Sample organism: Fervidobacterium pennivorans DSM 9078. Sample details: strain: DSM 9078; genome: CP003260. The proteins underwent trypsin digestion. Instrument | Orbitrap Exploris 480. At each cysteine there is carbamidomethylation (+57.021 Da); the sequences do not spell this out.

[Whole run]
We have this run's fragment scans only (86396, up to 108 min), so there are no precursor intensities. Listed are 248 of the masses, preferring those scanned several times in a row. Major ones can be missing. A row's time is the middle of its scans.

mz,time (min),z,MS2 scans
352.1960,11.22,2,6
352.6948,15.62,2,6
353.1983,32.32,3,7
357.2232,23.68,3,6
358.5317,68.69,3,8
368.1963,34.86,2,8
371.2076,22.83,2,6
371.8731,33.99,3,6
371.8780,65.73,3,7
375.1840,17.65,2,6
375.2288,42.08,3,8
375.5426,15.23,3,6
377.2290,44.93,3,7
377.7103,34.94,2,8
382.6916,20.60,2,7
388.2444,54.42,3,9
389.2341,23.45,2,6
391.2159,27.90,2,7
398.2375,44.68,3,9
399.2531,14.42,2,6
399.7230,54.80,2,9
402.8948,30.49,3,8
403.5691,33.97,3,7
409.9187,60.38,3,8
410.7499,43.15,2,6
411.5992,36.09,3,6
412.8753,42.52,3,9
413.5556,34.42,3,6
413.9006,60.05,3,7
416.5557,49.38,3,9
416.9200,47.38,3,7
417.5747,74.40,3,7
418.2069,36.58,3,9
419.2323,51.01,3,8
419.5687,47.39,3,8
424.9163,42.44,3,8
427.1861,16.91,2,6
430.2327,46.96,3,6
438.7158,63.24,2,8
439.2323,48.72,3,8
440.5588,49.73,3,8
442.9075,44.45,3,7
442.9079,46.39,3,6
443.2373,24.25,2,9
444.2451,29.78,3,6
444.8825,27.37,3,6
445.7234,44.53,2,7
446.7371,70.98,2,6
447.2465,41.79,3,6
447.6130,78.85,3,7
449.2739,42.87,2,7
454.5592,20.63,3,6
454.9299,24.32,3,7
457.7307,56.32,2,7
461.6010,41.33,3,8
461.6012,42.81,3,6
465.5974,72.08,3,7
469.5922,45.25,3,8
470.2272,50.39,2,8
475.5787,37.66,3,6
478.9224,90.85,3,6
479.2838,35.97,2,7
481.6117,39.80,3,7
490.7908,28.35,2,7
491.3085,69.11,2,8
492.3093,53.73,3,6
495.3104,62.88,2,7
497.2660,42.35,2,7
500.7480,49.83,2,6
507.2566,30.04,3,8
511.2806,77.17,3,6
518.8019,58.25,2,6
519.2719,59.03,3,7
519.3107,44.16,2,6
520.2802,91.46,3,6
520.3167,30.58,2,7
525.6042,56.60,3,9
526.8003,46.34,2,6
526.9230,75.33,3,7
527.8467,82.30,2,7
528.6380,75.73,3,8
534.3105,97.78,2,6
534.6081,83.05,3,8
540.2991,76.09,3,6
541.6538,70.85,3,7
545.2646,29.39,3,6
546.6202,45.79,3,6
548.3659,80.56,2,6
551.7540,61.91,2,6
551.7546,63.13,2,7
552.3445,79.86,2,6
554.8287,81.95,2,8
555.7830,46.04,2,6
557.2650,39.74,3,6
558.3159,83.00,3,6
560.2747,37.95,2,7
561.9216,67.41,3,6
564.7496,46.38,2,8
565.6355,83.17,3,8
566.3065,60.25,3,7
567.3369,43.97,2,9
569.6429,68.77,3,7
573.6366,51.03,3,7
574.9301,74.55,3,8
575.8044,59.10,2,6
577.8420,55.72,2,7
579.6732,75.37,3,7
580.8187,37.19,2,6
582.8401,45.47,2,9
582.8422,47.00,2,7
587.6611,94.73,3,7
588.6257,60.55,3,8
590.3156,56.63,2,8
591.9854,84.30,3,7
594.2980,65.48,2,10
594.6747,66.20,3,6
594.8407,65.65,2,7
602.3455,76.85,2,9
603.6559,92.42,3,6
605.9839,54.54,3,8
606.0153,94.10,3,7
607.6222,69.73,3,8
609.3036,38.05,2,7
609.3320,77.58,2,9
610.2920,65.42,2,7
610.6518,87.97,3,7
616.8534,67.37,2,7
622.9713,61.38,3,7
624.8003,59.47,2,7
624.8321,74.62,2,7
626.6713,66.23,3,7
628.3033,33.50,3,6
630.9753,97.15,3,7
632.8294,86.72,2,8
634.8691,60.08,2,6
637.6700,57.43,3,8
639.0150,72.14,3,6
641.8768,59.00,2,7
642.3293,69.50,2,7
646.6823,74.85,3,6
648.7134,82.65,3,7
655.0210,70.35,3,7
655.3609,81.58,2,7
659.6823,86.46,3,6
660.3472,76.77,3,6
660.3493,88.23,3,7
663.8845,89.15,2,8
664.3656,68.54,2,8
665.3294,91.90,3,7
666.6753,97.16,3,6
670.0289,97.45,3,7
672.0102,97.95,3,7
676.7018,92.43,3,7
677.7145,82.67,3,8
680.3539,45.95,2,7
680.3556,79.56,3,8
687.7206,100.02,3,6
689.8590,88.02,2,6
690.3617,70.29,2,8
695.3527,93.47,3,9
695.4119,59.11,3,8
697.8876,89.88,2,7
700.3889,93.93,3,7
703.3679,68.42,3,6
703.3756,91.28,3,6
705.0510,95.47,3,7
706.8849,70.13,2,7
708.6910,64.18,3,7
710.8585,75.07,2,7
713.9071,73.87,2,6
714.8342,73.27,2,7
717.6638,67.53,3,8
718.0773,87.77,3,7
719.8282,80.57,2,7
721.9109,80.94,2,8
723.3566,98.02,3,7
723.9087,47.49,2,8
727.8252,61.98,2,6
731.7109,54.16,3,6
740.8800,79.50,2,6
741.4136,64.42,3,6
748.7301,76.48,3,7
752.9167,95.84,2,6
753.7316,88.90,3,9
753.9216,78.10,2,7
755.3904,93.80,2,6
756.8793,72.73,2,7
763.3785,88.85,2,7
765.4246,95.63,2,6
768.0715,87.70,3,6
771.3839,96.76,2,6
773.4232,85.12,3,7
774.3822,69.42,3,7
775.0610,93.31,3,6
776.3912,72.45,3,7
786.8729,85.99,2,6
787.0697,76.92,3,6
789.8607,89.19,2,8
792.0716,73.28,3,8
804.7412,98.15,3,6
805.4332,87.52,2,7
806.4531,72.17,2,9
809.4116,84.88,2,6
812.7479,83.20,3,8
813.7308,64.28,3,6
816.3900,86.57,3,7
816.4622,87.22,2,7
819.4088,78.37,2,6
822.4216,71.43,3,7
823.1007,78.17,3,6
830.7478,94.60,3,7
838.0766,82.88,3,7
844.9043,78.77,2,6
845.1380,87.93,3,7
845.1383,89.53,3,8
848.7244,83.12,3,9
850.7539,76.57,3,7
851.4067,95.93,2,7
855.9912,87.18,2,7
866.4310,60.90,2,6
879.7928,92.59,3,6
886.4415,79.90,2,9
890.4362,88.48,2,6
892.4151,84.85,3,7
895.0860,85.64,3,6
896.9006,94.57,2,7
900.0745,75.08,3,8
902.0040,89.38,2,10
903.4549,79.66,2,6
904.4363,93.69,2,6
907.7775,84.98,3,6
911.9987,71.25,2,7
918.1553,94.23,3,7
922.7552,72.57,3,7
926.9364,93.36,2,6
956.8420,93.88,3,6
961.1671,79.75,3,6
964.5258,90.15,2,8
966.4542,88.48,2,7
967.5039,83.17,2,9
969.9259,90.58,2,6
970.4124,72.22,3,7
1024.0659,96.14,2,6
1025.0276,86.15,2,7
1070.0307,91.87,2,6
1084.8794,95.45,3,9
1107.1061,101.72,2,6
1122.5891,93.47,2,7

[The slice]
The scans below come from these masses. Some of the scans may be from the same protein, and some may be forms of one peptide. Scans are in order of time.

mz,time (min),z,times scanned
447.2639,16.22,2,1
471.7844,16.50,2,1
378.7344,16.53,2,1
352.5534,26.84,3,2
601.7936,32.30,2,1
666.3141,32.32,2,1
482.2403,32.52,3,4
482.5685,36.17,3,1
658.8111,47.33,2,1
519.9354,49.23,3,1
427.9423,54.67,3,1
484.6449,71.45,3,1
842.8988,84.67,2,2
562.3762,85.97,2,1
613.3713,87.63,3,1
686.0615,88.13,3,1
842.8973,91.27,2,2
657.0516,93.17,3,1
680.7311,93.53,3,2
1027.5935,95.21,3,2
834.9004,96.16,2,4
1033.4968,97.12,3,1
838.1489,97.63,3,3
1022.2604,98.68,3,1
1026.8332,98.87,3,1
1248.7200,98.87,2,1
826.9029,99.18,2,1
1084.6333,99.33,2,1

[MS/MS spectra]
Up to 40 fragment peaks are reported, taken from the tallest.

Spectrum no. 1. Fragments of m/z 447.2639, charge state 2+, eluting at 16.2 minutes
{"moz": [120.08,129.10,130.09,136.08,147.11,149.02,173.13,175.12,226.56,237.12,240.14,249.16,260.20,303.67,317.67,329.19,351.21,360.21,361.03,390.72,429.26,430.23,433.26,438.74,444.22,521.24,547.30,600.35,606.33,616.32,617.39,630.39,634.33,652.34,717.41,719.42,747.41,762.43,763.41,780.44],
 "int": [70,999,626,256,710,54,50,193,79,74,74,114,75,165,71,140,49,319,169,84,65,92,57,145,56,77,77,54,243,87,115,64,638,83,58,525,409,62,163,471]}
Matched peaks: {"y1-H2O": 129.10, "y1": 147.11, "b5": 634.33, "y1-NH3": 130.09, "a6": 719.42, "y6": 780.44, "b6": 747.41, "imm Y": 136.08, "a5": 606.33, "y6-NH3": 763.41, "a2": 249.16, "b5-H2O": 616.32, "y6²⁺": 390.72, "internal-YRNS": 521.24, "b4": 547.30, "y2": 260.20, "b5²⁺": 317.67, "y6-H2O": 762.43, "b3": 433.26, "y5-NH3": 600.35}
Peptide call: IYRNSLK
Assignment confidence: confident
Protein: Alcohol dehydrogenase, class IV (Ferpe_1767, H9UE77)

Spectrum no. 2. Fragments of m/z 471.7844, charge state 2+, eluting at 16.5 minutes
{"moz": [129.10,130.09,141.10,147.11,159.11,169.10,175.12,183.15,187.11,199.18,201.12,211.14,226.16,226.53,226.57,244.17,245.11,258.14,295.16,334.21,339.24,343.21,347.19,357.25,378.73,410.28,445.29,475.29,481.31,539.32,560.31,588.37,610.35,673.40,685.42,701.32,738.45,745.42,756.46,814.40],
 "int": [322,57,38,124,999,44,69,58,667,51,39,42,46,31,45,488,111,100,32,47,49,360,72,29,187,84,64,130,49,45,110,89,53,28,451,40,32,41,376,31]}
Matched peaks: {"a2": 159.11, "b2": 187.11, "y6": 685.42, "y7": 756.46, "y6²⁺": 343.21, "y1-H2O": 129.10, "y7²⁺": 378.73, "y4": 475.29, "y1": 147.11, "b3": 258.14, "y5": 588.37, "internal-APIK": 410.28, "y3": 347.19, "internal-PI-CO": 183.15, "y1-NH3": 130.09, "internal-PIK": 339.24, "b7²⁺": 334.21, "internal-PIKAE": 539.32, "b2-H2O": 169.10, "internal-PI": 211.14, "y7-H2O": 738.45}
Peptide call: SVAPIKAEK
Assignment confidence: confident
Protein: Alcohol dehydrogenase, class IV (Ferpe_1767, H9UE77)

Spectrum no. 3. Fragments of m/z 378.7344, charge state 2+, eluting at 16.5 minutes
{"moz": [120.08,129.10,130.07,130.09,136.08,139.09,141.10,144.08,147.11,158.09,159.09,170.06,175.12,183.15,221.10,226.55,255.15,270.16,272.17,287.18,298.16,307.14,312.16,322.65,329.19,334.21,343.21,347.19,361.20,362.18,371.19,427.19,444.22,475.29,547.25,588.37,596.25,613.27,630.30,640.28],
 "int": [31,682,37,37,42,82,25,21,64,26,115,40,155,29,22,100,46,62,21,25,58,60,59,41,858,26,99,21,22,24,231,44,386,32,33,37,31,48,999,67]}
Compared with scan 2, this peptide measures about 186.10 Da lighter. Shared peaks include that scan's y1, y3, y4, y5 and y6²⁺.
Matched peaks: {"y1-H2O": 129.10, "y6²⁺": 343.21, "y1": 147.11, "y1-NH3": 130.09, "y5": 588.37, "y4": 475.29, "y6-H2O²⁺": 334.21, "a2": 141.10, "y3": 347.19}
Peptide call: APIKAEK
Assignment confidence: probable
Protein: Alcohol dehydrogenase, class IV (Ferpe_1767, H9UE77)

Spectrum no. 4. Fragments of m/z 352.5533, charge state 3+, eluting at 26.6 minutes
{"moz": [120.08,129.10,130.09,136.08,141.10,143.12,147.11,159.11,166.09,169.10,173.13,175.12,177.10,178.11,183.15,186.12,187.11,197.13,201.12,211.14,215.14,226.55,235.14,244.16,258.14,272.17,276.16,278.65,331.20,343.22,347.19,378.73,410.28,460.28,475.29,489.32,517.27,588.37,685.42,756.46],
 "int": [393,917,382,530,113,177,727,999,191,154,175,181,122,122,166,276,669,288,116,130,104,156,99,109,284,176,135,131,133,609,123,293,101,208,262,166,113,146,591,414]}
Against scan 2, this peptide measures about 113.08 Da heavier. Shared peaks include that scan's y1, y3, y4, y5, y6, y6²⁺, y7 and y7²⁺.
Matched peaks: {"y1-H2O": 129.10, "y1": 147.11, "y6²⁺": 343.22, "y6": 685.42, "y7": 756.46, "y1-NH3": 130.09, "y7²⁺": 378.73, "y2-H2O": 258.14, "y4": 475.29, "a2": 173.13, "y5": 588.37, "y2": 276.16, "y3": 347.19, "b2": 201.12, "internal-APIK": 410.28}
Peptide call: LSVAPIKAEK
Assignment confidence: confident
Protein: Alcohol dehydrogenase, class IV (Ferpe_1767, H9UE77)

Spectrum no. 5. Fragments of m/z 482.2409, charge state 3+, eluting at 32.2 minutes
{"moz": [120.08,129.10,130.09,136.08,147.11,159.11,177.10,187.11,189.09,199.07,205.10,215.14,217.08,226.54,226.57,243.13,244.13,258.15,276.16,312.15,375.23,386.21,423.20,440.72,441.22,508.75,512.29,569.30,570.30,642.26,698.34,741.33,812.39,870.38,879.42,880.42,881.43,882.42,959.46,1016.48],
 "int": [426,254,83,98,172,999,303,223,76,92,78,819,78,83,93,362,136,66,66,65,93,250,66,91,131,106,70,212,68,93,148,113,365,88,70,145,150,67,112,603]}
Matched peaks: {"internal-SV-CO": 159.11, "a2": 215.14, "y9": 1016.48, "imm F": 120.08, "y7": 812.39, "b2": 243.13, "internal-GF-CO": 177.10, "y1-H2O": 129.10, "internal-SV": 187.11, "y5": 569.30, "y1": 147.11, "y6": 698.34, "internal-SVG": 244.13, "y8": 959.46, "y9²⁺": 508.75, "y3": 375.23, "internal-ES-H2O": 199.07, "y1-NH3": 130.09, "internal-ES": 217.08, "internal-GF": 205.10, "internal-ES-CO": 189.09, "y4": 512.29, "internal-EGHV": 423.20, "y2": 276.16, "y2-H2O": 258.15, "b3-H2O": 312.15}
Peptide call: LESVGFNEGHVEK
Assignment confidence: confident
Protein: Alcohol dehydrogenase, class IV (Ferpe_1767, H9UE77)

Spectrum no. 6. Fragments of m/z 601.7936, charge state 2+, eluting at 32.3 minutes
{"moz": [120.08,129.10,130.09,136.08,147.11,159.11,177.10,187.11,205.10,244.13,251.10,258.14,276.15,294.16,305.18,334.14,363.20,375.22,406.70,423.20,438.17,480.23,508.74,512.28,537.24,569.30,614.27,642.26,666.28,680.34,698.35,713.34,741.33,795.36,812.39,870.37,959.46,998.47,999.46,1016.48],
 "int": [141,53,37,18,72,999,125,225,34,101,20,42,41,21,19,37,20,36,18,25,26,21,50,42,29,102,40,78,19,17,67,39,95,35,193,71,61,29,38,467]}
Against scan 5, this peptide measures about 242.13 Da lighter. The peaks in common include scan 5's y3, y4, y5, y6, y7, y8, y9 and y9²⁺.
Matched peaks: {"a2": 159.11, "y9": 1016.48, "b2": 187.11, "y7": 812.39, "imm F": 120.08, "internal-GF-CO": 177.10, "y5": 569.30, "b3": 244.13, "y1": 147.11, "y6": 698.35, "y8": 959.46, "y1-H2O": 129.10, "y9²⁺": 508.74, "y4": 512.28, "y2-H2O": 258.14, "y2": 276.15, "y9-NH3": 999.46, "y1-NH3": 130.09, "y3": 375.22, "y7-NH3": 795.36, "internal-GF": 205.10, "y9-H2O": 998.47, "internal-NEGH": 438.17, "internal-EGHV": 423.20, "internal-GHV": 294.16, "y8²⁺": 480.23, "y7²⁺": 406.70, "y6-H2O": 680.34}
Peptide call: SVGFNEGHVEK
Assignment confidence: confident
Protein: Alcohol dehydrogenase, class IV (Ferpe_1767, H9UE77)

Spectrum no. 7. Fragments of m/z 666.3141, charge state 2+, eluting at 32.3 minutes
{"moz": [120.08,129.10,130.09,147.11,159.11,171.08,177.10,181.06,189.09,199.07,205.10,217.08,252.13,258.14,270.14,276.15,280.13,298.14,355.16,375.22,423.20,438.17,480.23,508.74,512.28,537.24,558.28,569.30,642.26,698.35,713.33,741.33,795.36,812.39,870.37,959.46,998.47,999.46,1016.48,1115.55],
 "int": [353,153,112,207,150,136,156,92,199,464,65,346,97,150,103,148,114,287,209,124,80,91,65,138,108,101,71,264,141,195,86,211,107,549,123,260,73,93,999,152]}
Relative to scan 5, this peptide measures about 113.09 Da lighter. The peaks in common include that scan's y3, y4, y5, y6, y7, y8, y9 and y9²⁺.
Matched peaks: {"y9": 1016.48, "y7": 812.39, "b2-H2O": 199.07, "imm F": 120.08, "b2": 217.08, "b3-H2O": 298.14, "y5": 569.30, "y8": 959.46, "b4-H2O": 355.16, "y1": 147.11, "a2": 189.09, "y6": 698.35, "internal-GF-CO": 177.10, "y1-H2O": 129.10, "y10": 1115.55, "y2-H2O": 258.14, "y2": 276.15, "y9²⁺": 508.74, "y3": 375.22, "y1-NH3": 130.09, "y4": 512.28, "y7-NH3": 795.36, "y9-NH3": 999.46, "internal-NEGH": 438.17, "internal-EGHV": 423.20, "y9-H2O": 998.47, "y10²⁺": 558.28, "y8²⁺": 480.23, "internal-GF": 205.10}
Peptide call: ESVGFNEGHVEK
Assignment confidence: confident
Protein: Alcohol dehydrogenase, class IV (Ferpe_1767, H9UE77)

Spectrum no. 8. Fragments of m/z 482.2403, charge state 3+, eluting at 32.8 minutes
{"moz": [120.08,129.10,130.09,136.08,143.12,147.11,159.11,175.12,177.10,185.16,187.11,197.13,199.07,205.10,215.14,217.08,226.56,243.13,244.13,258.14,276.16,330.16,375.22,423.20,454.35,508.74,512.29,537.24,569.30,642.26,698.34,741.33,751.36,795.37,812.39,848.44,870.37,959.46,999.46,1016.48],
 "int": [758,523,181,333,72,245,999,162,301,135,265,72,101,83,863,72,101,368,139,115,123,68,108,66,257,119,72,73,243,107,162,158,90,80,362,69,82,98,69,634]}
Same precursor as scan 5. The peaks in common include that scan's y3, y4, y5, y6, y7, y8, y9 and y9²⁺.
Matched peaks: {"internal-SV-CO": 159.11, "a2": 215.14, "imm F": 120.08, "y9": 1016.48, "y1-H2O": 129.10, "b2": 243.13, "y7": 812.39, "internal-GF-CO": 177.10, "internal-SV": 187.11, "y1": 147.11, "y5": 569.30, "y1-NH3": 130.09, "y6": 698.34, "internal-SVG": 244.13, "y2": 276.16, "y9²⁺": 508.74, "y2-H2O": 258.14, "y3": 375.22, "internal-ES-H2O": 199.07, "y8": 959.46, "internal-GF": 205.10, "y7-NH3": 795.37, "internal-ES": 217.08, "y4": 512.29, "y9-NH3": 999.46, "b3": 330.16, "internal-EGHV": 423.20}
Peptide call: LESVGFNEGHVEK
Assignment confidence: confident
Protein: Alcohol dehydrogenase, class IV (Ferpe_1767, H9UE77)

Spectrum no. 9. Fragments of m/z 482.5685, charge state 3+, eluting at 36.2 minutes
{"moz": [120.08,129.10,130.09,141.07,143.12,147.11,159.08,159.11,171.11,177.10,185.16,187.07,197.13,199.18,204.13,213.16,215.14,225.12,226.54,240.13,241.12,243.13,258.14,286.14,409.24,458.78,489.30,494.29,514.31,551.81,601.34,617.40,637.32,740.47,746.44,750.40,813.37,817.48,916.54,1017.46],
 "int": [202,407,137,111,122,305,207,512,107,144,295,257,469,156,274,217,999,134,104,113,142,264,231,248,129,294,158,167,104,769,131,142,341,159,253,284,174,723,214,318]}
Against scan 5, this peptide measures about 0.98 Da heavier. Recurring here: that scan's b2 and y1. Moved by the same mass: that scan's y7 to 813.37, y9 to 1017.46.
Matched peaks: {"a2": 215.14, "y1-H2O": 129.10, "y9": 1017.46, "y1": 147.11, "b2": 243.13, "y2-H2O": 258.14, "imm F": 120.08, "y7": 813.37, "y1-NH3": 130.09, "b2-H2O": 225.12}
Peptide call: LESVGFN(+0.98)EGHVEK
Assignment confidence: likely
Protein: Alcohol dehydrogenase, class IV (Ferpe_1767, H9UE77), if the peptide is right

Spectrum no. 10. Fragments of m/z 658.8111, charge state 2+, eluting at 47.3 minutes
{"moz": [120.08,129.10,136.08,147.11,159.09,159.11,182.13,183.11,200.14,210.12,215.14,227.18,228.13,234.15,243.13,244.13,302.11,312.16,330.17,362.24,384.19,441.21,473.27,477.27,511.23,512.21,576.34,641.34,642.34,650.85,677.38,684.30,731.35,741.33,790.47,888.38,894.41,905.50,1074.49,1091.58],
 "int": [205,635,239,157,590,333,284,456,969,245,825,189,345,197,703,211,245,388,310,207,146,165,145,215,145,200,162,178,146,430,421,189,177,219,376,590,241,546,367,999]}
Compared with scan 8, this peptide measures about 128.09 Da lighter. The peaks in common include that scan's b2 and b3. Shifted by that mass: that scan's y4 to 384.19 (y3 here), y5 to 441.21 (y4 here), y7 to 684.30 (y6 here), y9 to 888.38 (y8 here).
Matched peaks: {"a2": 215.14, "b2": 243.13, "y8": 888.38, "b3-H2O": 312.16, "y10": 1074.49, "b3": 330.17, "internal-SVG": 244.13, "imm F": 120.08, "y6": 684.30, "y4": 441.21, "y3": 384.19}
Peptide call: LESVGFNEGHVE
Assignment confidence: confident
Protein: Alcohol dehydrogenase, class IV (Ferpe_1767, H9UE77)

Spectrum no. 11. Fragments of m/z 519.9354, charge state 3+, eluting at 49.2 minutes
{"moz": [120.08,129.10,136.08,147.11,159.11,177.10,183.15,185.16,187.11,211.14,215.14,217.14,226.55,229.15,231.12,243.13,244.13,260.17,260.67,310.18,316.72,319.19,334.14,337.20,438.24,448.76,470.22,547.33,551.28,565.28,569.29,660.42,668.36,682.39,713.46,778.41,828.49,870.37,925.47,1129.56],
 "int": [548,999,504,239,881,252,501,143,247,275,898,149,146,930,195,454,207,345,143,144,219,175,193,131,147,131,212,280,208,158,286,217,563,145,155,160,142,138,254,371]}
Compared with scan 5, this peptide measures about 113.08 Da heavier. Recurring here: scan 5's b2. Shifted by that mass, divided by the ion's charge: that scan's y5 to 682.39 (y6 here), y7 to 925.47 (y8 here), y9 to 1129.56 (y10 here), y9²⁺ to 565.28 (y10²⁺ here).
Matched peaks: {"a2": 215.14, "imm F": 120.08, "b2": 243.13, "y10": 1129.56, "y8": 925.47, "internal-SVG": 244.13, "y10²⁺": 565.28, "y6": 682.39}
Peptide call: LESVGFNEGHVEKL
Assignment confidence: likely
Protein: Alcohol dehydrogenase, class IV (Ferpe_1767, H9UE77), if the peptide is right

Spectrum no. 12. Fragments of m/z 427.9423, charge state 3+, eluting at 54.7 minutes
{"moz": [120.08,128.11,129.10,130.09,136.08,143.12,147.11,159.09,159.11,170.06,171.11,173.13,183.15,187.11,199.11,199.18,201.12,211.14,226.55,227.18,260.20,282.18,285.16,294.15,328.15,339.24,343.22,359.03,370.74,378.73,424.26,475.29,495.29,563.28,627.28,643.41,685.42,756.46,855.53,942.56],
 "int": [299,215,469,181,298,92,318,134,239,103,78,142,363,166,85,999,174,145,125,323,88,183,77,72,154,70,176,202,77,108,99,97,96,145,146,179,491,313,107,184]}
Against scan 4, this peptide measures about 226.17 Da heavier. Shared peaks include scan 4's y1, y4, y6, y6²⁺, y7 and y7²⁺.
Matched peaks: {"a2": 199.18, "y6": 685.42, "y1-H2O": 129.10, "internal-PI-CO": 183.15, "b2": 227.18, "y1": 147.11, "y7": 756.46, "internal-SV-CO": 159.11, "y9": 942.56, "internal-API": 282.18, "y1-NH3": 130.09, "y6²⁺": 343.22, "internal-LS": 201.12, "internal-SV": 187.11, "internal-PI": 211.14, "internal-LS-CO": 173.13, "y7²⁺": 378.73, "y8": 855.53, "y4": 475.29, "internal-VA-CO": 143.12, "internal-VA": 171.11, "internal-PIK": 339.24}
Peptide call: LLLSVAPIKAEK
Assignment confidence: confident
Protein: Alcohol dehydrogenase, class IV (Ferpe_1767, H9UE77)

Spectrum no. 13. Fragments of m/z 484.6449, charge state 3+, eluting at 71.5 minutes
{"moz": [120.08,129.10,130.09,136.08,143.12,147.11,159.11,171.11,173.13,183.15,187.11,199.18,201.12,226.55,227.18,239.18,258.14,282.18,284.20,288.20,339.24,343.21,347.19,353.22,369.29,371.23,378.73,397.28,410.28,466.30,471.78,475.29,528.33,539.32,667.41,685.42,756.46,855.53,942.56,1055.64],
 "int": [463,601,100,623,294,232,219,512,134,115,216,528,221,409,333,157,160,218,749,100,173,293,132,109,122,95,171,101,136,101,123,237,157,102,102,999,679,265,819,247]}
Against scan 12, this peptide measures about 170.11 Da heavier. The peaks in common include that scan's y1, y4, y6, y6²⁺, y7, y7²⁺, y8 and y9. Shifted by that mass: that scan's b2 to 397.28 (b4 here).
Matched peaks: {"y6": 685.42, "y9": 942.56, "b3": 284.20, "y7": 756.46, "y1-H2O": 129.10, "internal-LL-CO": 199.18, "b2": 171.11, "internal-LL": 227.18, "a2": 143.12, "y6²⁺": 343.21, "y8": 855.53, "y10": 1055.64, "y4": 475.29, "y1": 147.11, "internal-LS": 201.12, "internal-SV-CO": 159.11, "internal-API": 282.18, "internal-SV": 187.11, "y7²⁺": 378.73, "y2-H2O": 258.14, "y10²⁺": 528.33, "internal-APIK": 410.28, "internal-LS-CO": 173.13, "y3": 347.19, "y9²⁺": 471.78, "a4": 369.29, "internal-PIKAE": 539.32, "y6-H2O": 667.41, "b4": 397.28, "y1-NH3": 130.09}
Peptide call: LGLLLSVAPIKAEK
Assignment confidence: confident
Protein: Alcohol dehydrogenase, class IV (Ferpe_1767, H9UE77)

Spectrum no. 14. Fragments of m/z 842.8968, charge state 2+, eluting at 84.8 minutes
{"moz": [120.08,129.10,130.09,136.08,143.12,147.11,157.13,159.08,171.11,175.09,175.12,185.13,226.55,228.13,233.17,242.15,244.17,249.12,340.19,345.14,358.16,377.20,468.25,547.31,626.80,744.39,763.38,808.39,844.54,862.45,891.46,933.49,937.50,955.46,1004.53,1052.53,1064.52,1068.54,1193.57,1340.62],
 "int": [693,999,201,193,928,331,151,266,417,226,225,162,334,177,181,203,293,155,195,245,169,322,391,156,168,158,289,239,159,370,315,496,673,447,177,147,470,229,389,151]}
Matched peaks: {"y1-H2O": 129.10, "a2": 143.12, "imm F": 120.08, "y8": 955.46, "b2": 171.11, "y1": 147.11, "y3": 377.20, "y8-CH4SO": 891.46, "y7": 808.39, "y9": 1068.54, "y1-NH3": 130.09, "internal-IED": 358.16, "y10-H2O²⁺": 626.80, "y7-CH4SO": 744.39, "y5": 547.31}
Peptide call: GIEDW(+15.99)LFNM(+15.99)GITEK
Assignment confidence: unlikely
Alternatives: GIEDW(+15.99)LFNM(+15.99)GLTEK [unlikely]
Leucine and isoleucine cannot be told apart here.
Protein: Alcohol dehydrogenase, class IV (Ferpe_1767, H9UE77), if the peptide is right

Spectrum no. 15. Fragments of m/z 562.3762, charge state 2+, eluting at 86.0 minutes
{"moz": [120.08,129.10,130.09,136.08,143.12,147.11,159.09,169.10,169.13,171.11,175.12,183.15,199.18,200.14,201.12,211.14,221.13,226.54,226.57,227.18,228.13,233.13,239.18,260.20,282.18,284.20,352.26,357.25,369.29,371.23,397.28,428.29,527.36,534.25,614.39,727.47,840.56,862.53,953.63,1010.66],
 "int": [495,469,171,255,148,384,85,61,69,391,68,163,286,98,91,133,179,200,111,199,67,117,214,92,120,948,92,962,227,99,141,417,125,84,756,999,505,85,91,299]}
Against scan 13, this peptide measures about 328.18 Da lighter. Recurring here: that scan's b2, b3, b4 and y1. Moved by the same mass: that scan's y6 to 357.25 (y3 here), y7 to 428.29 (y4 here), y8 to 527.36 (y5 here), y9 to 614.39 (y6 here), y10 to 727.47 (y7 here).
Matched peaks: {"y7": 727.47, "y3": 357.25, "b3": 284.20, "y6": 614.39, "y8": 840.56, "y1-H2O": 129.10, "y4": 428.29, "b2": 171.11, "y1": 147.11, "y10": 1010.66, "internal-LL-CO": 199.18, "a4": 369.29, "internal-LL": 227.18, "y1-NH3": 130.09, "internal-PI-CO": 183.15, "a2": 143.12, "b4": 397.28, "internal-PI": 211.14, "y5": 527.36, "internal-API": 282.18, "internal-LSVA": 371.23, "y2": 260.20, "internal-LS": 201.12, "y9": 953.63, "internal-AP": 169.10}
Peptide call: LGLLLSVAPIK
Assignment confidence: confident
Protein: Alcohol dehydrogenase, class IV (Ferpe_1767, H9UE77)

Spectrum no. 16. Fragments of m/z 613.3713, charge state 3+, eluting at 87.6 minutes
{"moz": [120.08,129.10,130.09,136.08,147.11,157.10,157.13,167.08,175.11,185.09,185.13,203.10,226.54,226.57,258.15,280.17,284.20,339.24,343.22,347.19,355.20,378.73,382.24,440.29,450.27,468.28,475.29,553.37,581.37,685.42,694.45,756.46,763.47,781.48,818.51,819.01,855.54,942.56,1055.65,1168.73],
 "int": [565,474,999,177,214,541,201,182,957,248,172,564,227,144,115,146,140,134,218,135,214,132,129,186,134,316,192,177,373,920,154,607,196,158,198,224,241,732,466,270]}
Compared with scan 13, this peptide measures about 386.18 Da heavier. Shared peaks include scan 13's y4, y6, y6²⁺, y7, y7²⁺, y8, y9 and y10.
Matched peaks: {"y1-NH3": 130.09, "a2": 175.11, "y6": 685.42, "y9": 942.56, "y7": 756.46, "b2": 203.10, "y1-H2O": 129.10, "y10": 1055.65, "internal-PSLGLL": 581.37, "internal-PSLGL": 468.28, "y11": 1168.73, "b2-H2O": 185.09, "y8": 855.54, "y16²⁺ isotope": 819.01, "y6²⁺": 343.22, "y1": 147.11, "internal-PSLG": 355.20, "y16²⁺": 818.51, "y4": 475.29, "internal-LGL": 284.20, "y3": 347.19, "internal-PIK": 339.24, "y7²⁺": 378.73}
Peptide call: TTPSLGLLLSVAPIKAEK
Assignment confidence: confident
Protein: Alcohol dehydrogenase, class IV (Ferpe_1767, H9UE77)

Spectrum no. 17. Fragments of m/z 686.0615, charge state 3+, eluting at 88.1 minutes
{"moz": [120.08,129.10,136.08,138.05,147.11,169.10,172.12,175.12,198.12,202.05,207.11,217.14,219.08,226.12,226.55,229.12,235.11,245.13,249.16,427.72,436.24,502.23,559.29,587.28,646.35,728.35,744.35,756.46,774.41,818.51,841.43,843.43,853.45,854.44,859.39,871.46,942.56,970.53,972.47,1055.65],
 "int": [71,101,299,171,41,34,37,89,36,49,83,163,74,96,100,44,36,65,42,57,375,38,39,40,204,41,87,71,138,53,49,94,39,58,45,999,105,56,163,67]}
Against scan 16, the neutral mass is about 218.07 Da heavier. Recurring here: that scan's y1, y7, y9, y10 and y16²⁺.
Matched peaks: {"y9": 942.56, "y1-H2O": 129.10, "b2": 219.08, "y7": 756.46, "y10": 1055.65, "y16²⁺": 818.51, "y1": 147.11}
Peptide call: AM(+15.99)TTPSLGLLLSVAPIKAEK
Assignment confidence: probable
Protein: Alcohol dehydrogenase, class IV (Ferpe_1767, H9UE77)

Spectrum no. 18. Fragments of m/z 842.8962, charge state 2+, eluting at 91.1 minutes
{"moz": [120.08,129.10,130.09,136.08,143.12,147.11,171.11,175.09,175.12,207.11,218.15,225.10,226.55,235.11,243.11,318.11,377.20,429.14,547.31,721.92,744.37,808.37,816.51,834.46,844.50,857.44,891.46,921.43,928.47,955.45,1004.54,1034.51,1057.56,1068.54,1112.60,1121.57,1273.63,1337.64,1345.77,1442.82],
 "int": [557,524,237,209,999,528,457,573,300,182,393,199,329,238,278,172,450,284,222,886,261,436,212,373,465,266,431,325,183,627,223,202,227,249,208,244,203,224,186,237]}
Matched peaks: {"a2": 143.12, "y8": 955.45, "imm F": 120.08, "y1": 147.11, "y1-H2O": 129.10, "b2": 171.11, "y3": 377.20, "y8-CH4SO": 891.46, "y9": 1068.54, "y1-NH3": 130.09, "y9-CH4SO": 1004.54}
Peptide call: GIEDW(+15.99)LFNM(+15.99)GITEK
Assignment confidence: unlikely
Alternatives: GIEDW(+15.99)LFNM(+15.99)GLTEK [unlikely]
Leucine and isoleucine cannot be told apart here.
Protein: Alcohol dehydrogenase, class IV (Ferpe_1767, H9UE77), if the peptide is right

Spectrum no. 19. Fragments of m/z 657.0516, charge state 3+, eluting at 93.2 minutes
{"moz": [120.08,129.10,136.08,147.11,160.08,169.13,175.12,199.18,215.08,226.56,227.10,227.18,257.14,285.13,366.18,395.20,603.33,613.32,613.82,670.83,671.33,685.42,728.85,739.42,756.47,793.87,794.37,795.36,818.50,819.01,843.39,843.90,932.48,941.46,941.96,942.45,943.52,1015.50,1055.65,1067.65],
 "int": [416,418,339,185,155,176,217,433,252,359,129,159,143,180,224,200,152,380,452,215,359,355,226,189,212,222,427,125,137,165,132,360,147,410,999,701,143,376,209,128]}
Compared with scan 16, the neutral mass is about 131.04 Da heavier. Recurring here: that scan's y1, y6, y7, y10 and y16²⁺.
Matched peaks: {"y1-H2O": 129.10, "y6": 685.42, "b2-H2O": 215.08, "y7": 756.47, "y10": 1055.65, "y1": 147.11, "y16²⁺ isotope": 819.01, "y16²⁺": 818.50}
Peptide call: MTTPSLGLLLSVAPIKAEK
Assignment confidence: probable
Protein: Alcohol dehydrogenase, class IV (Ferpe_1767, H9UE77)

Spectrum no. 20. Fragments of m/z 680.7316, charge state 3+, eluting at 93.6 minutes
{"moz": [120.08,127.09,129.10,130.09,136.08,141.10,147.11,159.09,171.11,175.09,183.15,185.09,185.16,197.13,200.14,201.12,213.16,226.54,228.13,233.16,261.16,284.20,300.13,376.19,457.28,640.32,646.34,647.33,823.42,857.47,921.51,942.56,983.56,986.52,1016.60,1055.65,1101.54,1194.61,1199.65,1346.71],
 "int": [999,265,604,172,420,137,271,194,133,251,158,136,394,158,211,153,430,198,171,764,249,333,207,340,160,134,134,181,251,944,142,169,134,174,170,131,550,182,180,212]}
Compared with scan 17, this peptide measures about 15.99 Da lighter. Shared peaks include that scan's y1, y9 and y10.
Matched peaks: {"y1-H2O": 129.10, "y1": 147.11, "a2": 175.09, "y1-NH3": 130.09, "y9": 942.56, "y4-H2O": 457.28, "y10": 1055.65}
Peptide call: AMTTPSLGLLLSVAPIKAEK
Assignment confidence: possible
Protein: Alcohol dehydrogenase, class IV (Ferpe_1767, H9UE77), if the peptide is right

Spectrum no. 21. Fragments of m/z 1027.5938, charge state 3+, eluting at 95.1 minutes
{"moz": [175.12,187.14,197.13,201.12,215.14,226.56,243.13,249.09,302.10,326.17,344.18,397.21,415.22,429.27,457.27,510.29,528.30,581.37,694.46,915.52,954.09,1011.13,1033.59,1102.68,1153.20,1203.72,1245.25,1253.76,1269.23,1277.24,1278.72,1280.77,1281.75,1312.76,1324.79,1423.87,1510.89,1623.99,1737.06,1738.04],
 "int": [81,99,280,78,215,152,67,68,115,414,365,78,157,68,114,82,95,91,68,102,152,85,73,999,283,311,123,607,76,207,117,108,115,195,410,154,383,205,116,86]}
Matched peaks: {"y21²⁺": 1102.68, "y11": 1253.76, "b3-H2O": 326.17, "y12": 1324.79, "y14": 1510.89, "b3": 344.18, "y23²⁺": 1203.72, "y22²⁺": 1153.20, "b2-H2O": 197.13, "b2": 215.14, "y24²⁺": 1277.24, "y15": 1623.99, "y25²⁺": 1312.76, "internal-TELA": 415.22, "y13": 1423.87, "y18²⁺": 954.09, "y24-CH4SO²⁺": 1245.25, "y16": 1737.06, "b4": 457.27, "y25-CH4SO²⁺": 1280.77, "y8": 915.52, "a2": 187.14, "b5": 528.30, "b5-H2O": 510.29, "y1": 175.12, "internal-SL": 201.12, "a4": 429.27, "internal-M(+15.99)T": 249.09, "internal-EL": 243.13}
Peptide call: LTELAM(+15.99)TTPSLGLLLSVAPIKAEKEVIAR
Assignment confidence: confident
Protein: Alcohol dehydrogenase, class IV (Ferpe_1767, H9UE77)

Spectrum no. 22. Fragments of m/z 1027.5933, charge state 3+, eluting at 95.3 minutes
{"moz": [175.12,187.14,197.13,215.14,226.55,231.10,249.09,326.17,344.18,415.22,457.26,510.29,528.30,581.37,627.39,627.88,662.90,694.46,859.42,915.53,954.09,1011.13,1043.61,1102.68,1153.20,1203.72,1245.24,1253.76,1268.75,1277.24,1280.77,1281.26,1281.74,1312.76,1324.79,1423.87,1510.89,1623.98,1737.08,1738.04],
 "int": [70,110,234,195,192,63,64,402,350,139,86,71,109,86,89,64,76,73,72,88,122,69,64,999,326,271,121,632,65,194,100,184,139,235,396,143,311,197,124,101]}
Same precursor as scan 21 and at about the same time. Recurring here: that scan's y15, y16, y18²⁺, y21²⁺, y22²⁺, y23²⁺, y24²⁺ and y25²⁺.
Matched peaks: {"y21²⁺": 1102.68, "y11": 1253.76, "b3-H2O": 326.17, "y12": 1324.79, "b3": 344.18, "y22²⁺": 1153.20, "y14": 1510.89, "y23²⁺": 1203.72, "y25²⁺": 1312.76, "b2-H2O": 197.13, "y15": 1623.98, "b2": 215.14, "y24²⁺": 1277.24, "y13": 1423.87, "internal-TELA": 415.22, "y16": 1737.08, "y18²⁺": 954.09, "y24-CH4SO²⁺": 1245.24, "a2": 187.14, "b5": 528.30, "y11²⁺": 627.39, "y8": 915.53, "b4": 457.26, "internal-PSLGLL": 581.37, "y12²⁺": 662.90, "b8-H2O": 859.42, "b5-H2O": 510.29, "y1": 175.12, "internal-M(+15.99)T": 249.09, "y9": 1043.61}
Peptide call: LTELAM(+15.99)TTPSLGLLLSVAPIKAEKEVIAR
Assignment confidence: confident
Protein: Alcohol dehydrogenase, class IV (Ferpe_1767, H9UE77)

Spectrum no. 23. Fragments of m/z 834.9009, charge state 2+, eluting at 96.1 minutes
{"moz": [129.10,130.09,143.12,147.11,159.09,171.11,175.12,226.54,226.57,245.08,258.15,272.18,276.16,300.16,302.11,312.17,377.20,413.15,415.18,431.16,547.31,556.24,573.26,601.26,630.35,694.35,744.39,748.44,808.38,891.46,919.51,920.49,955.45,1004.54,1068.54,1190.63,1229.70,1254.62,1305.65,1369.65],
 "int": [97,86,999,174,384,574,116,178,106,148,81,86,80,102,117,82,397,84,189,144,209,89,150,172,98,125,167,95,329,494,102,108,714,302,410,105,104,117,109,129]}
Matched peaks: {"a2": 143.12, "y8": 955.45, "b2": 171.11, "y8-CH4SO": 891.46, "y9": 1068.54, "y3": 377.20, "imm W": 159.09, "y7": 808.38, "y9-CH4SO": 1004.54, "y5": 547.31, "b4": 415.18, "y1": 147.11, "b5": 601.26, "y7-CH4SO": 744.39, "a5": 573.26, "internal-ED": 245.08, "internal-EDW": 431.16, "y11": 1369.65, "y6": 694.35, "y10": 1254.62, "internal-DW": 302.11, "y11-CH4SO": 1305.65, "b3": 300.16, "y6-CH4SO": 630.35, "y1-H2O": 129.10, "y1-NH3": 130.09, "internal-EDW-H2O": 413.15, "y2-H2O": 258.15, "y2": 276.16}
Peptide call: GIEDWLFNM(+15.99)GITEK
Assignment confidence: possible
Alternatives: GIEDWLFNM(+15.99)GLTEK [possible]
Leucine and isoleucine cannot be told apart here.
Protein: Alcohol dehydrogenase, class IV (Ferpe_1767, H9UE77)

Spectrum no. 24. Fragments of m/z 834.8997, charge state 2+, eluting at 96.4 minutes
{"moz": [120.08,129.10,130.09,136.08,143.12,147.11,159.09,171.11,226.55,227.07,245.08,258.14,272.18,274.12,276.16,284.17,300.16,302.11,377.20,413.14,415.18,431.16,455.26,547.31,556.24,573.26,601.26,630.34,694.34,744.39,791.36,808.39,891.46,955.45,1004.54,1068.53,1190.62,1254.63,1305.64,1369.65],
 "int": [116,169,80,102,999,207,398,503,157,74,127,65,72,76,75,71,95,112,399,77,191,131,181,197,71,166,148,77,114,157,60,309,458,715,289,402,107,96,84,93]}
Matched peaks: {"a2": 143.12, "y8": 955.45, "b2": 171.11, "y8-CH4SO": 891.46, "y9": 1068.53, "y3": 377.20, "imm W": 159.09, "y7": 808.39, "y9-CH4SO": 1004.54, "y1": 147.11, "y5": 547.31, "b4": 415.18, "y1-H2O": 129.10, "a5": 573.26, "y7-CH4SO": 744.39, "b5": 601.26, "internal-EDW": 431.16, "internal-ED": 245.08, "imm F": 120.08, "y6": 694.34, "internal-DW": 302.11, "y10-CH4SO": 1190.62, "y10": 1254.63, "y11": 1369.65, "y11-CH4SO": 1305.64, "y1-NH3": 130.09, "y6-CH4SO": 630.34, "internal-EDW-H2O": 413.14, "internal-DW-CO": 274.12, "y2": 276.16, "internal-ED-H2O": 227.07, "y2-H2O": 258.14, "y7-NH3": 791.36}
Peptide call: GIEDWLFNM(+15.99)GITEK
Assignment confidence: possible
Alternatives: GIEDWLFNM(+15.99)GLTEK [possible]
Leucine and isoleucine cannot be told apart here.
Protein: Alcohol dehydrogenase, class IV (Ferpe_1767, H9UE77)

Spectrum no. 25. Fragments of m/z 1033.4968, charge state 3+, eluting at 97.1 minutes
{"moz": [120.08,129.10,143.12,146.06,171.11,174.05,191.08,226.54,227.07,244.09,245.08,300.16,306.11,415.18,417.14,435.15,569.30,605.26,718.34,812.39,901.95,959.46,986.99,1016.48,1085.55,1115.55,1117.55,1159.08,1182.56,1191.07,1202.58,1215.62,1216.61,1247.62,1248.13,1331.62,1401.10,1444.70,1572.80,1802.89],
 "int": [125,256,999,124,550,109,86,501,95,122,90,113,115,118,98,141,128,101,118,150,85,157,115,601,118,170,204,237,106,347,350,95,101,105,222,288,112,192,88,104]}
Against scan 5, this peptide measures about 1653.77 Da heavier. The peaks in common include scan 5's y5, y7, y8 and y9.
Matched peaks: {"a2": 143.12, "y9": 1016.48, "b2": 171.11, "y11": 1202.58, "y21²⁺": 1191.07, "y12": 1331.62, "y1-H2O": 129.10, "y21-CH4SO²⁺": 1159.08, "y22²⁺ isotope": 1248.13, "y20²⁺": 1117.55, "y13": 1444.70, "y10": 1115.55, "y8": 959.46, "y7": 812.39, "internal-EDW(+3.99)": 435.15, "y5": 569.30, "imm F": 120.08, "internal-NE": 244.09, "b6": 718.34, "b4": 415.18, "y18²⁺": 986.99, "internal-DW(+3.99)": 306.11, "b3": 300.16, "y21-NH3²⁺": 1182.56, "y22²⁺": 1247.62, "y16": 1802.89, "b5": 605.26, "internal-EDW(+3.99)-H2O": 417.14, "internal-ED-H2O": 227.07, "y22-CH4SO²⁺": 1215.62, "internal-ED": 245.08, "y14": 1572.80, "y16²⁺": 901.95}
Peptide call: GIEDW(+3.99)LFNM(+15.99)GITEKLESVGFNEGHVEK
Assignment confidence: probable
Protein: Alcohol dehydrogenase, class IV (Ferpe_1767, H9UE77)

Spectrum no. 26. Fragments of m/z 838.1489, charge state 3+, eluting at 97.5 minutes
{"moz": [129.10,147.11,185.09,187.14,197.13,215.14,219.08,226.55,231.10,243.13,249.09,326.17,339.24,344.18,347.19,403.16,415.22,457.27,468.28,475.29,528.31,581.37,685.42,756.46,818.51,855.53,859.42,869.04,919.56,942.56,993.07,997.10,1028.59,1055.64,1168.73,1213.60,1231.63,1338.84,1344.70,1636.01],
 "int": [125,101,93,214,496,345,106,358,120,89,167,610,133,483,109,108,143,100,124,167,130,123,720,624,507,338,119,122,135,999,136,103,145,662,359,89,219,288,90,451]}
Relative to scan 17, this peptide measures about 456.26 Da heavier. Shared peaks include that scan's y1, y7, y9, y10 and y16²⁺.
Matched peaks: {"y9": 942.56, "y6": 685.42, "y10": 1055.64, "y7": 756.46, "b3-H2O": 326.17, "y16²⁺": 818.51, "b2-H2O": 197.13, "b3": 344.18, "y16": 1636.01, "y11": 1168.73, "b2": 215.14, "y8": 855.53, "y13": 1338.84, "b12": 1231.63, "a2": 187.14, "y4": 475.29, "internal-M(+15.99)T": 249.09, "y20²⁺": 1028.59, "internal-TELA": 415.22, "y19²⁺": 993.07, "y18²⁺": 919.56, "internal-PIK": 339.24, "y1-H2O": 129.10, "internal-PSLGL": 468.28, "internal-PSLGLL": 581.37, "y17²⁺": 869.04, "b8-H2O": 859.42, "y3": 347.19, "internal-AM(+15.99)": 219.08, "y1": 147.11, "b4": 457.27, "internal-PS": 185.09, "b13": 1344.70, "internal-EL": 243.13}
Peptide call: LTELAM(+15.99)TTPSLGLLLSVAPIKAEK
Assignment confidence: confident
Protein: Alcohol dehydrogenase, class IV (Ferpe_1767, H9UE77)

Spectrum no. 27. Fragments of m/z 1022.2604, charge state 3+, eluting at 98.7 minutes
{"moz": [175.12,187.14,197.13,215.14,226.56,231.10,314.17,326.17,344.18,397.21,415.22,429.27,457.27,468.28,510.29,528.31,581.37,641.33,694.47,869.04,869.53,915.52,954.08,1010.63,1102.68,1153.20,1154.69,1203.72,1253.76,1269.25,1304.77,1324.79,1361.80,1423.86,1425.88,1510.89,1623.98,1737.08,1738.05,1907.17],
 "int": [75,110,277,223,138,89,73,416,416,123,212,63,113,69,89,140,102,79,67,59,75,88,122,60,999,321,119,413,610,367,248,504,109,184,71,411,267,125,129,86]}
Relative to scan 22, this peptide measures about 16.00 Da lighter. The peaks in common include that scan's y13, y14, y15, y16, y18²⁺, y21²⁺, y22²⁺ and y23²⁺. Moved by the same mass, divided by the ion's charge: scan 22's y24²⁺ to 1269.25, y25²⁺ to 1304.77.
Matched peaks: {"y21²⁺": 1102.68, "y11": 1253.76, "y12": 1324.79, "b3-H2O": 326.17, "b3": 344.18, "y23²⁺": 1203.72, "y14": 1510.89, "y24²⁺": 1269.25, "y22²⁺": 1153.20, "b2-H2O": 197.13, "y15": 1623.98, "y25²⁺": 1304.77, "b2": 215.14, "internal-TELA": 415.22, "y13": 1423.86, "y16": 1737.08, "y18²⁺": 954.08, "b4": 457.27, "a2": 187.14, "internal-PSLGLL": 581.37, "internal-TE": 231.10, "b5-H2O": 510.29, "y8": 915.52, "y18": 1907.17, "b6-H2O": 641.33, "y16²⁺ isotope": 869.53, "y1": 175.12, "internal-ELA": 314.17, "internal-PSLGL": 468.28, "a4": 429.27, "y19²⁺": 1010.63, "y16²⁺": 869.04}
Peptide call: LTELAMTTPSLGLLLSVAPIKAEKEVIAR
Assignment confidence: confident
Protein: Alcohol dehydrogenase, class IV (Ferpe_1767, H9UE77)

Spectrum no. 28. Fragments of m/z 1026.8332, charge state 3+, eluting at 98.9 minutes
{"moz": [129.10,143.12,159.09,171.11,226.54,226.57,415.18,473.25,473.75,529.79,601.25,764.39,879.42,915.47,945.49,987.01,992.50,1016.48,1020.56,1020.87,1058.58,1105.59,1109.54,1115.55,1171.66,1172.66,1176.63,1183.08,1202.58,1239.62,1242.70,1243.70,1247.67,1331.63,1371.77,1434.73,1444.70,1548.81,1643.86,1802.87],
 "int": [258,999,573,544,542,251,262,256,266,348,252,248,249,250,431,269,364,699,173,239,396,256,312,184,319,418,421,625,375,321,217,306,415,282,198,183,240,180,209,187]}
Relative to scan 25, the neutral mass is about 19.99 Da lighter. The peaks in common include scan 25's b4, y9, y10, y11, y12, y13, y16 and y18²⁺.
Matched peaks: {"a2": 143.12, "y9": 1016.48, "y21²⁺": 1183.08, "imm W": 159.09, "b2": 171.11, "y11": 1202.58, "y22²⁺": 1239.62, "y20²⁺": 1109.54, "y12": 1331.63, "y18²⁺": 987.01, "b4": 415.18, "y1-H2O": 129.10, "b5": 601.25, "y13": 1444.70, "y16": 1802.87, "y10": 1115.55}
Peptide call: GIEDWLFNMGITEKLESVGFNEGHVEK
Assignment confidence: probable
Protein: Alcohol dehydrogenase, class IV (Ferpe_1767, H9UE77)

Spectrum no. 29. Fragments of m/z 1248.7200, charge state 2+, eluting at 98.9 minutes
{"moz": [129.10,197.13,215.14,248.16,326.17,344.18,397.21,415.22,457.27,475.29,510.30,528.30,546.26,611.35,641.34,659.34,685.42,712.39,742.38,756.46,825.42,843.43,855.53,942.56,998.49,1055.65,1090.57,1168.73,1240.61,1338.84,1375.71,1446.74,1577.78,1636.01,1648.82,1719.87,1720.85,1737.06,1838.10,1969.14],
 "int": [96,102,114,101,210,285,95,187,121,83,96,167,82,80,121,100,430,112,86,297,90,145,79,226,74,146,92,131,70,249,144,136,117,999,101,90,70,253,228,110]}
Against scan 26, the neutral mass is about 16.00 Da lighter. Shared peaks include scan 26's y6, y7, y8, y9, y10, y11, y13 and y16.
Matched peaks: {"y16": 1636.01, "y6": 685.42, "y7": 756.46, "b3": 344.18, "y17": 1737.06, "y13": 1338.84, "y18": 1838.10, "y9": 942.56, "b3-H2O": 326.17, "internal-TELA": 415.22, "b5": 528.30, "y10": 1055.65, "b8-H2O": 843.43, "y11": 1168.73, "b4": 457.27, "b2": 215.14, "y19": 1969.14, "b2-H2O": 197.13, "b6": 659.34, "y1-H2O": 129.10, "b7-H2O": 742.38, "y4": 475.29, "y8": 855.53}
Peptide call: LTELAMTTPSLGLLLSVAPIKAEK
Assignment confidence: confident
Protein: Alcohol dehydrogenase, class IV (Ferpe_1767, H9UE77)

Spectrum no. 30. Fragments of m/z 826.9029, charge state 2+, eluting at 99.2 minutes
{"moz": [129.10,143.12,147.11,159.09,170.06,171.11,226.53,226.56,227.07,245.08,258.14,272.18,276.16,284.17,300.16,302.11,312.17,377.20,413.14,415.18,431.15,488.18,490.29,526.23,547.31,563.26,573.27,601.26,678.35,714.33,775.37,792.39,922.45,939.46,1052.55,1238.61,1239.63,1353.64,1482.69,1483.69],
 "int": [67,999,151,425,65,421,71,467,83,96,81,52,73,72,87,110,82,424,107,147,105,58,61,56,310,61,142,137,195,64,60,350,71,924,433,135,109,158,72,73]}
Matched peaks: {"a2": 143.12, "y8": 939.46, "y9": 1052.55, "imm W": 159.09, "y3": 377.20, "b2": 171.11, "y7": 792.39, "y5": 547.31, "y6": 678.35, "y11": 1353.64, "y1": 147.11, "b4": 415.18, "a5": 573.27, "b5": 601.26, "y10": 1238.61, "internal-DW": 302.11, "internal-EDW-H2O": 413.14, "internal-EDW": 431.15, "internal-ED": 245.08, "b3": 300.16, "internal-ED-H2O": 227.07, "y2-H2O": 258.14, "y2": 276.16, "y12 isotope": 1483.69, "y12": 1482.69, "y8-NH3": 922.45, "y1-H2O": 129.10, "y4": 490.29, "y7-NH3": 775.37}
Peptide call: GIEDWLFNMGITEK
Assignment confidence: possible
Alternatives: GIEDWLFNMGLTEK [possible]
Leucine and isoleucine cannot be told apart here.
Protein: Alcohol dehydrogenase, class IV (Ferpe_1767, H9UE77)

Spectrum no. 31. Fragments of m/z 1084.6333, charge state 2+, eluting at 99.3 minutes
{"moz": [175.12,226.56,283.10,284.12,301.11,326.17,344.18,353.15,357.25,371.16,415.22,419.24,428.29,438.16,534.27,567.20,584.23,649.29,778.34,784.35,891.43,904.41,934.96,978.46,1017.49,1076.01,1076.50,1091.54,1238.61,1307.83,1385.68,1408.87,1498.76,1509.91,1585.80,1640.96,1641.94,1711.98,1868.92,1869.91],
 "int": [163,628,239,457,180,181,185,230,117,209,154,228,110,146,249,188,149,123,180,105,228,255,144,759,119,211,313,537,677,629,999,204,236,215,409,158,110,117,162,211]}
Against scan 29, the neutral mass is about 328.17 Da lighter. The peaks in common include that scan's b3. Shifted by that mass: that scan's y6 to 357.25 (y3 here), y7 to 428.29 (y4 here), y16 to 1307.83 (y13 here), y17 to 1408.87 (y14 here), y18 to 1509.91 (y15 here).
Matched peaks: {"y13": 1307.83, "y15": 1509.91, "y14": 1408.87, "b3": 344.18, "b3-H2O": 326.17, "y16": 1640.96, "y17": 1711.98, "y3": 357.25, "y4": 428.29}
Peptide call: LTELAMTTPSLGLLLSVAPIK
Assignment confidence: probable
Protein: Alcohol dehydrogenase, class IV (Ferpe_1767, H9UE77)
Likely co-fragmented peptide: QGDPGESIFFLSLEDDLMR (2+, m/z 1085.01): y1 175.12, b3 301.11, y3 419.24, y4 534.27, b6 584.23, y5 649.29, y6 778.34, b8 784.35, y7 891.43, y8 978.46, y9 1091.54, y10 1238.61, y11 1385.68, y12 1498.76, y13 1585.80

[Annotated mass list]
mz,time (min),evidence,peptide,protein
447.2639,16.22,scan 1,IYRNSLK,"Alcohol dehydrogenase, class IV (H9UE77)"
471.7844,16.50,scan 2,SVAPIKAEK,"Alcohol dehydrogenase, class IV (H9UE77)"
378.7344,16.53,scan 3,APIKAEK,"Alcohol dehydrogenase, class IV (H9UE77)"
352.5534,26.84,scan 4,LSVAPIKAEK,"Alcohol dehydrogenase, class IV (H9UE77)"
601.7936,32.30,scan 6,SVGFNEGHVEK,"Alcohol dehydrogenase, class IV (H9UE77)"
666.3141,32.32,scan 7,ESVGFNEGHVEK,"Alcohol dehydrogenase, class IV (H9UE77)"
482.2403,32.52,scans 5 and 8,LESVGFNEGHVEK,"Alcohol dehydrogenase, class IV (H9UE77)"
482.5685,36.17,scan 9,LESVGFN(+0.98)EGHVEK (uncertain),"Alcohol dehydrogenase, class IV (H9UE77), if the peptide is right"
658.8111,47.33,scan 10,LESVGFNEGHVE,"Alcohol dehydrogenase, class IV (H9UE77)"
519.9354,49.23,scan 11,LESVGFNEGHVEKL (uncertain),"Alcohol dehydrogenase, class IV (H9UE77), if the peptide is right"
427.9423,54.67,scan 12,LLLSVAPIKAEK,"Alcohol dehydrogenase, class IV (H9UE77)"
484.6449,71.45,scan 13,LGLLLSVAPIKAEK,"Alcohol dehydrogenase, class IV (H9UE77)"
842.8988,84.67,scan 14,GIEDW(+15.99)LFNM(+15.99)GITEK (only a guess),"Alcohol dehydrogenase, class IV (H9UE77), if the peptide is right"
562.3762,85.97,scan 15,LGLLLSVAPIK,"Alcohol dehydrogenase, class IV (H9UE77)"
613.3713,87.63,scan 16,TTPSLGLLLSVAPIKAEK,"Alcohol dehydrogenase, class IV (H9UE77)"
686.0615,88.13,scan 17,AM(+15.99)TTPSLGLLLSVAPIKAEK,"Alcohol dehydrogenase, class IV (H9UE77)"
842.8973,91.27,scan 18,GIEDW(+15.99)LFNM(+15.99)GITEK (only a guess),"Alcohol dehydrogenase, class IV (H9UE77), if the peptide is right"
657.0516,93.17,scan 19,MTTPSLGLLLSVAPIKAEK,"Alcohol dehydrogenase, class IV (H9UE77)"
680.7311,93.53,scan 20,AMTTPSLGLLLSVAPIKAEK (uncertain),"Alcohol dehydrogenase, class IV (H9UE77), if the peptide is right"
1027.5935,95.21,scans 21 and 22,LTELAM(+15.99)TTPSLGLLLSVAPIKAEKEVIAR,"Alcohol dehydrogenase, class IV (H9UE77)"
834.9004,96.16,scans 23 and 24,GIEDWLFNM(+15.99)GITEK (I or L uncertain),"Alcohol dehydrogenase, class IV (H9UE77)"
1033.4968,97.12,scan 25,GIEDW(+3.99)LFNM(+15.99)GITEKLESVGFNEGHVEK,"Alcohol dehydrogenase, class IV (H9UE77)"
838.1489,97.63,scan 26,LTELAM(+15.99)TTPSLGLLLSVAPIKAEK,"Alcohol dehydrogenase, class IV (H9UE77)"
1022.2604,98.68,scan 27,LTELAMTTPSLGLLLSVAPIKAEKEVIAR,"Alcohol dehydrogenase, class IV (H9UE77)"
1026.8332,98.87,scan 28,GIEDWLFNMGITEKLESVGFNEGHVEK,"Alcohol dehydrogenase, class IV (H9UE77)"
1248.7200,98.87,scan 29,LTELAMTTPSLGLLLSVAPIKAEK,"Alcohol dehydrogenase, class IV (H9UE77)"
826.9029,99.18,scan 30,GIEDWLFNMGITEK (I or L uncertain),"Alcohol dehydrogenase, class IV (H9UE77)"
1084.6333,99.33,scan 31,LTELAMTTPSLGLLLSVAPIK,"Alcohol dehydrogenase, class IV (H9UE77)"

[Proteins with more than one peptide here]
- Scans 1, 2, 3, 4, 5, 6, 7, 8, 10, 12, 13, 15, 16, 17, 19, 21, 22, 23, 24, 25, 26, 27, 28, 29, 30 and 31: 19 peptides of Alcohol dehydrogenase, class IV (Ferpe_1767, H9UE77). These scans cover residues 338-400 of its 402 residues. Scans 9, 11, 14, 18 and 20 may belong here too.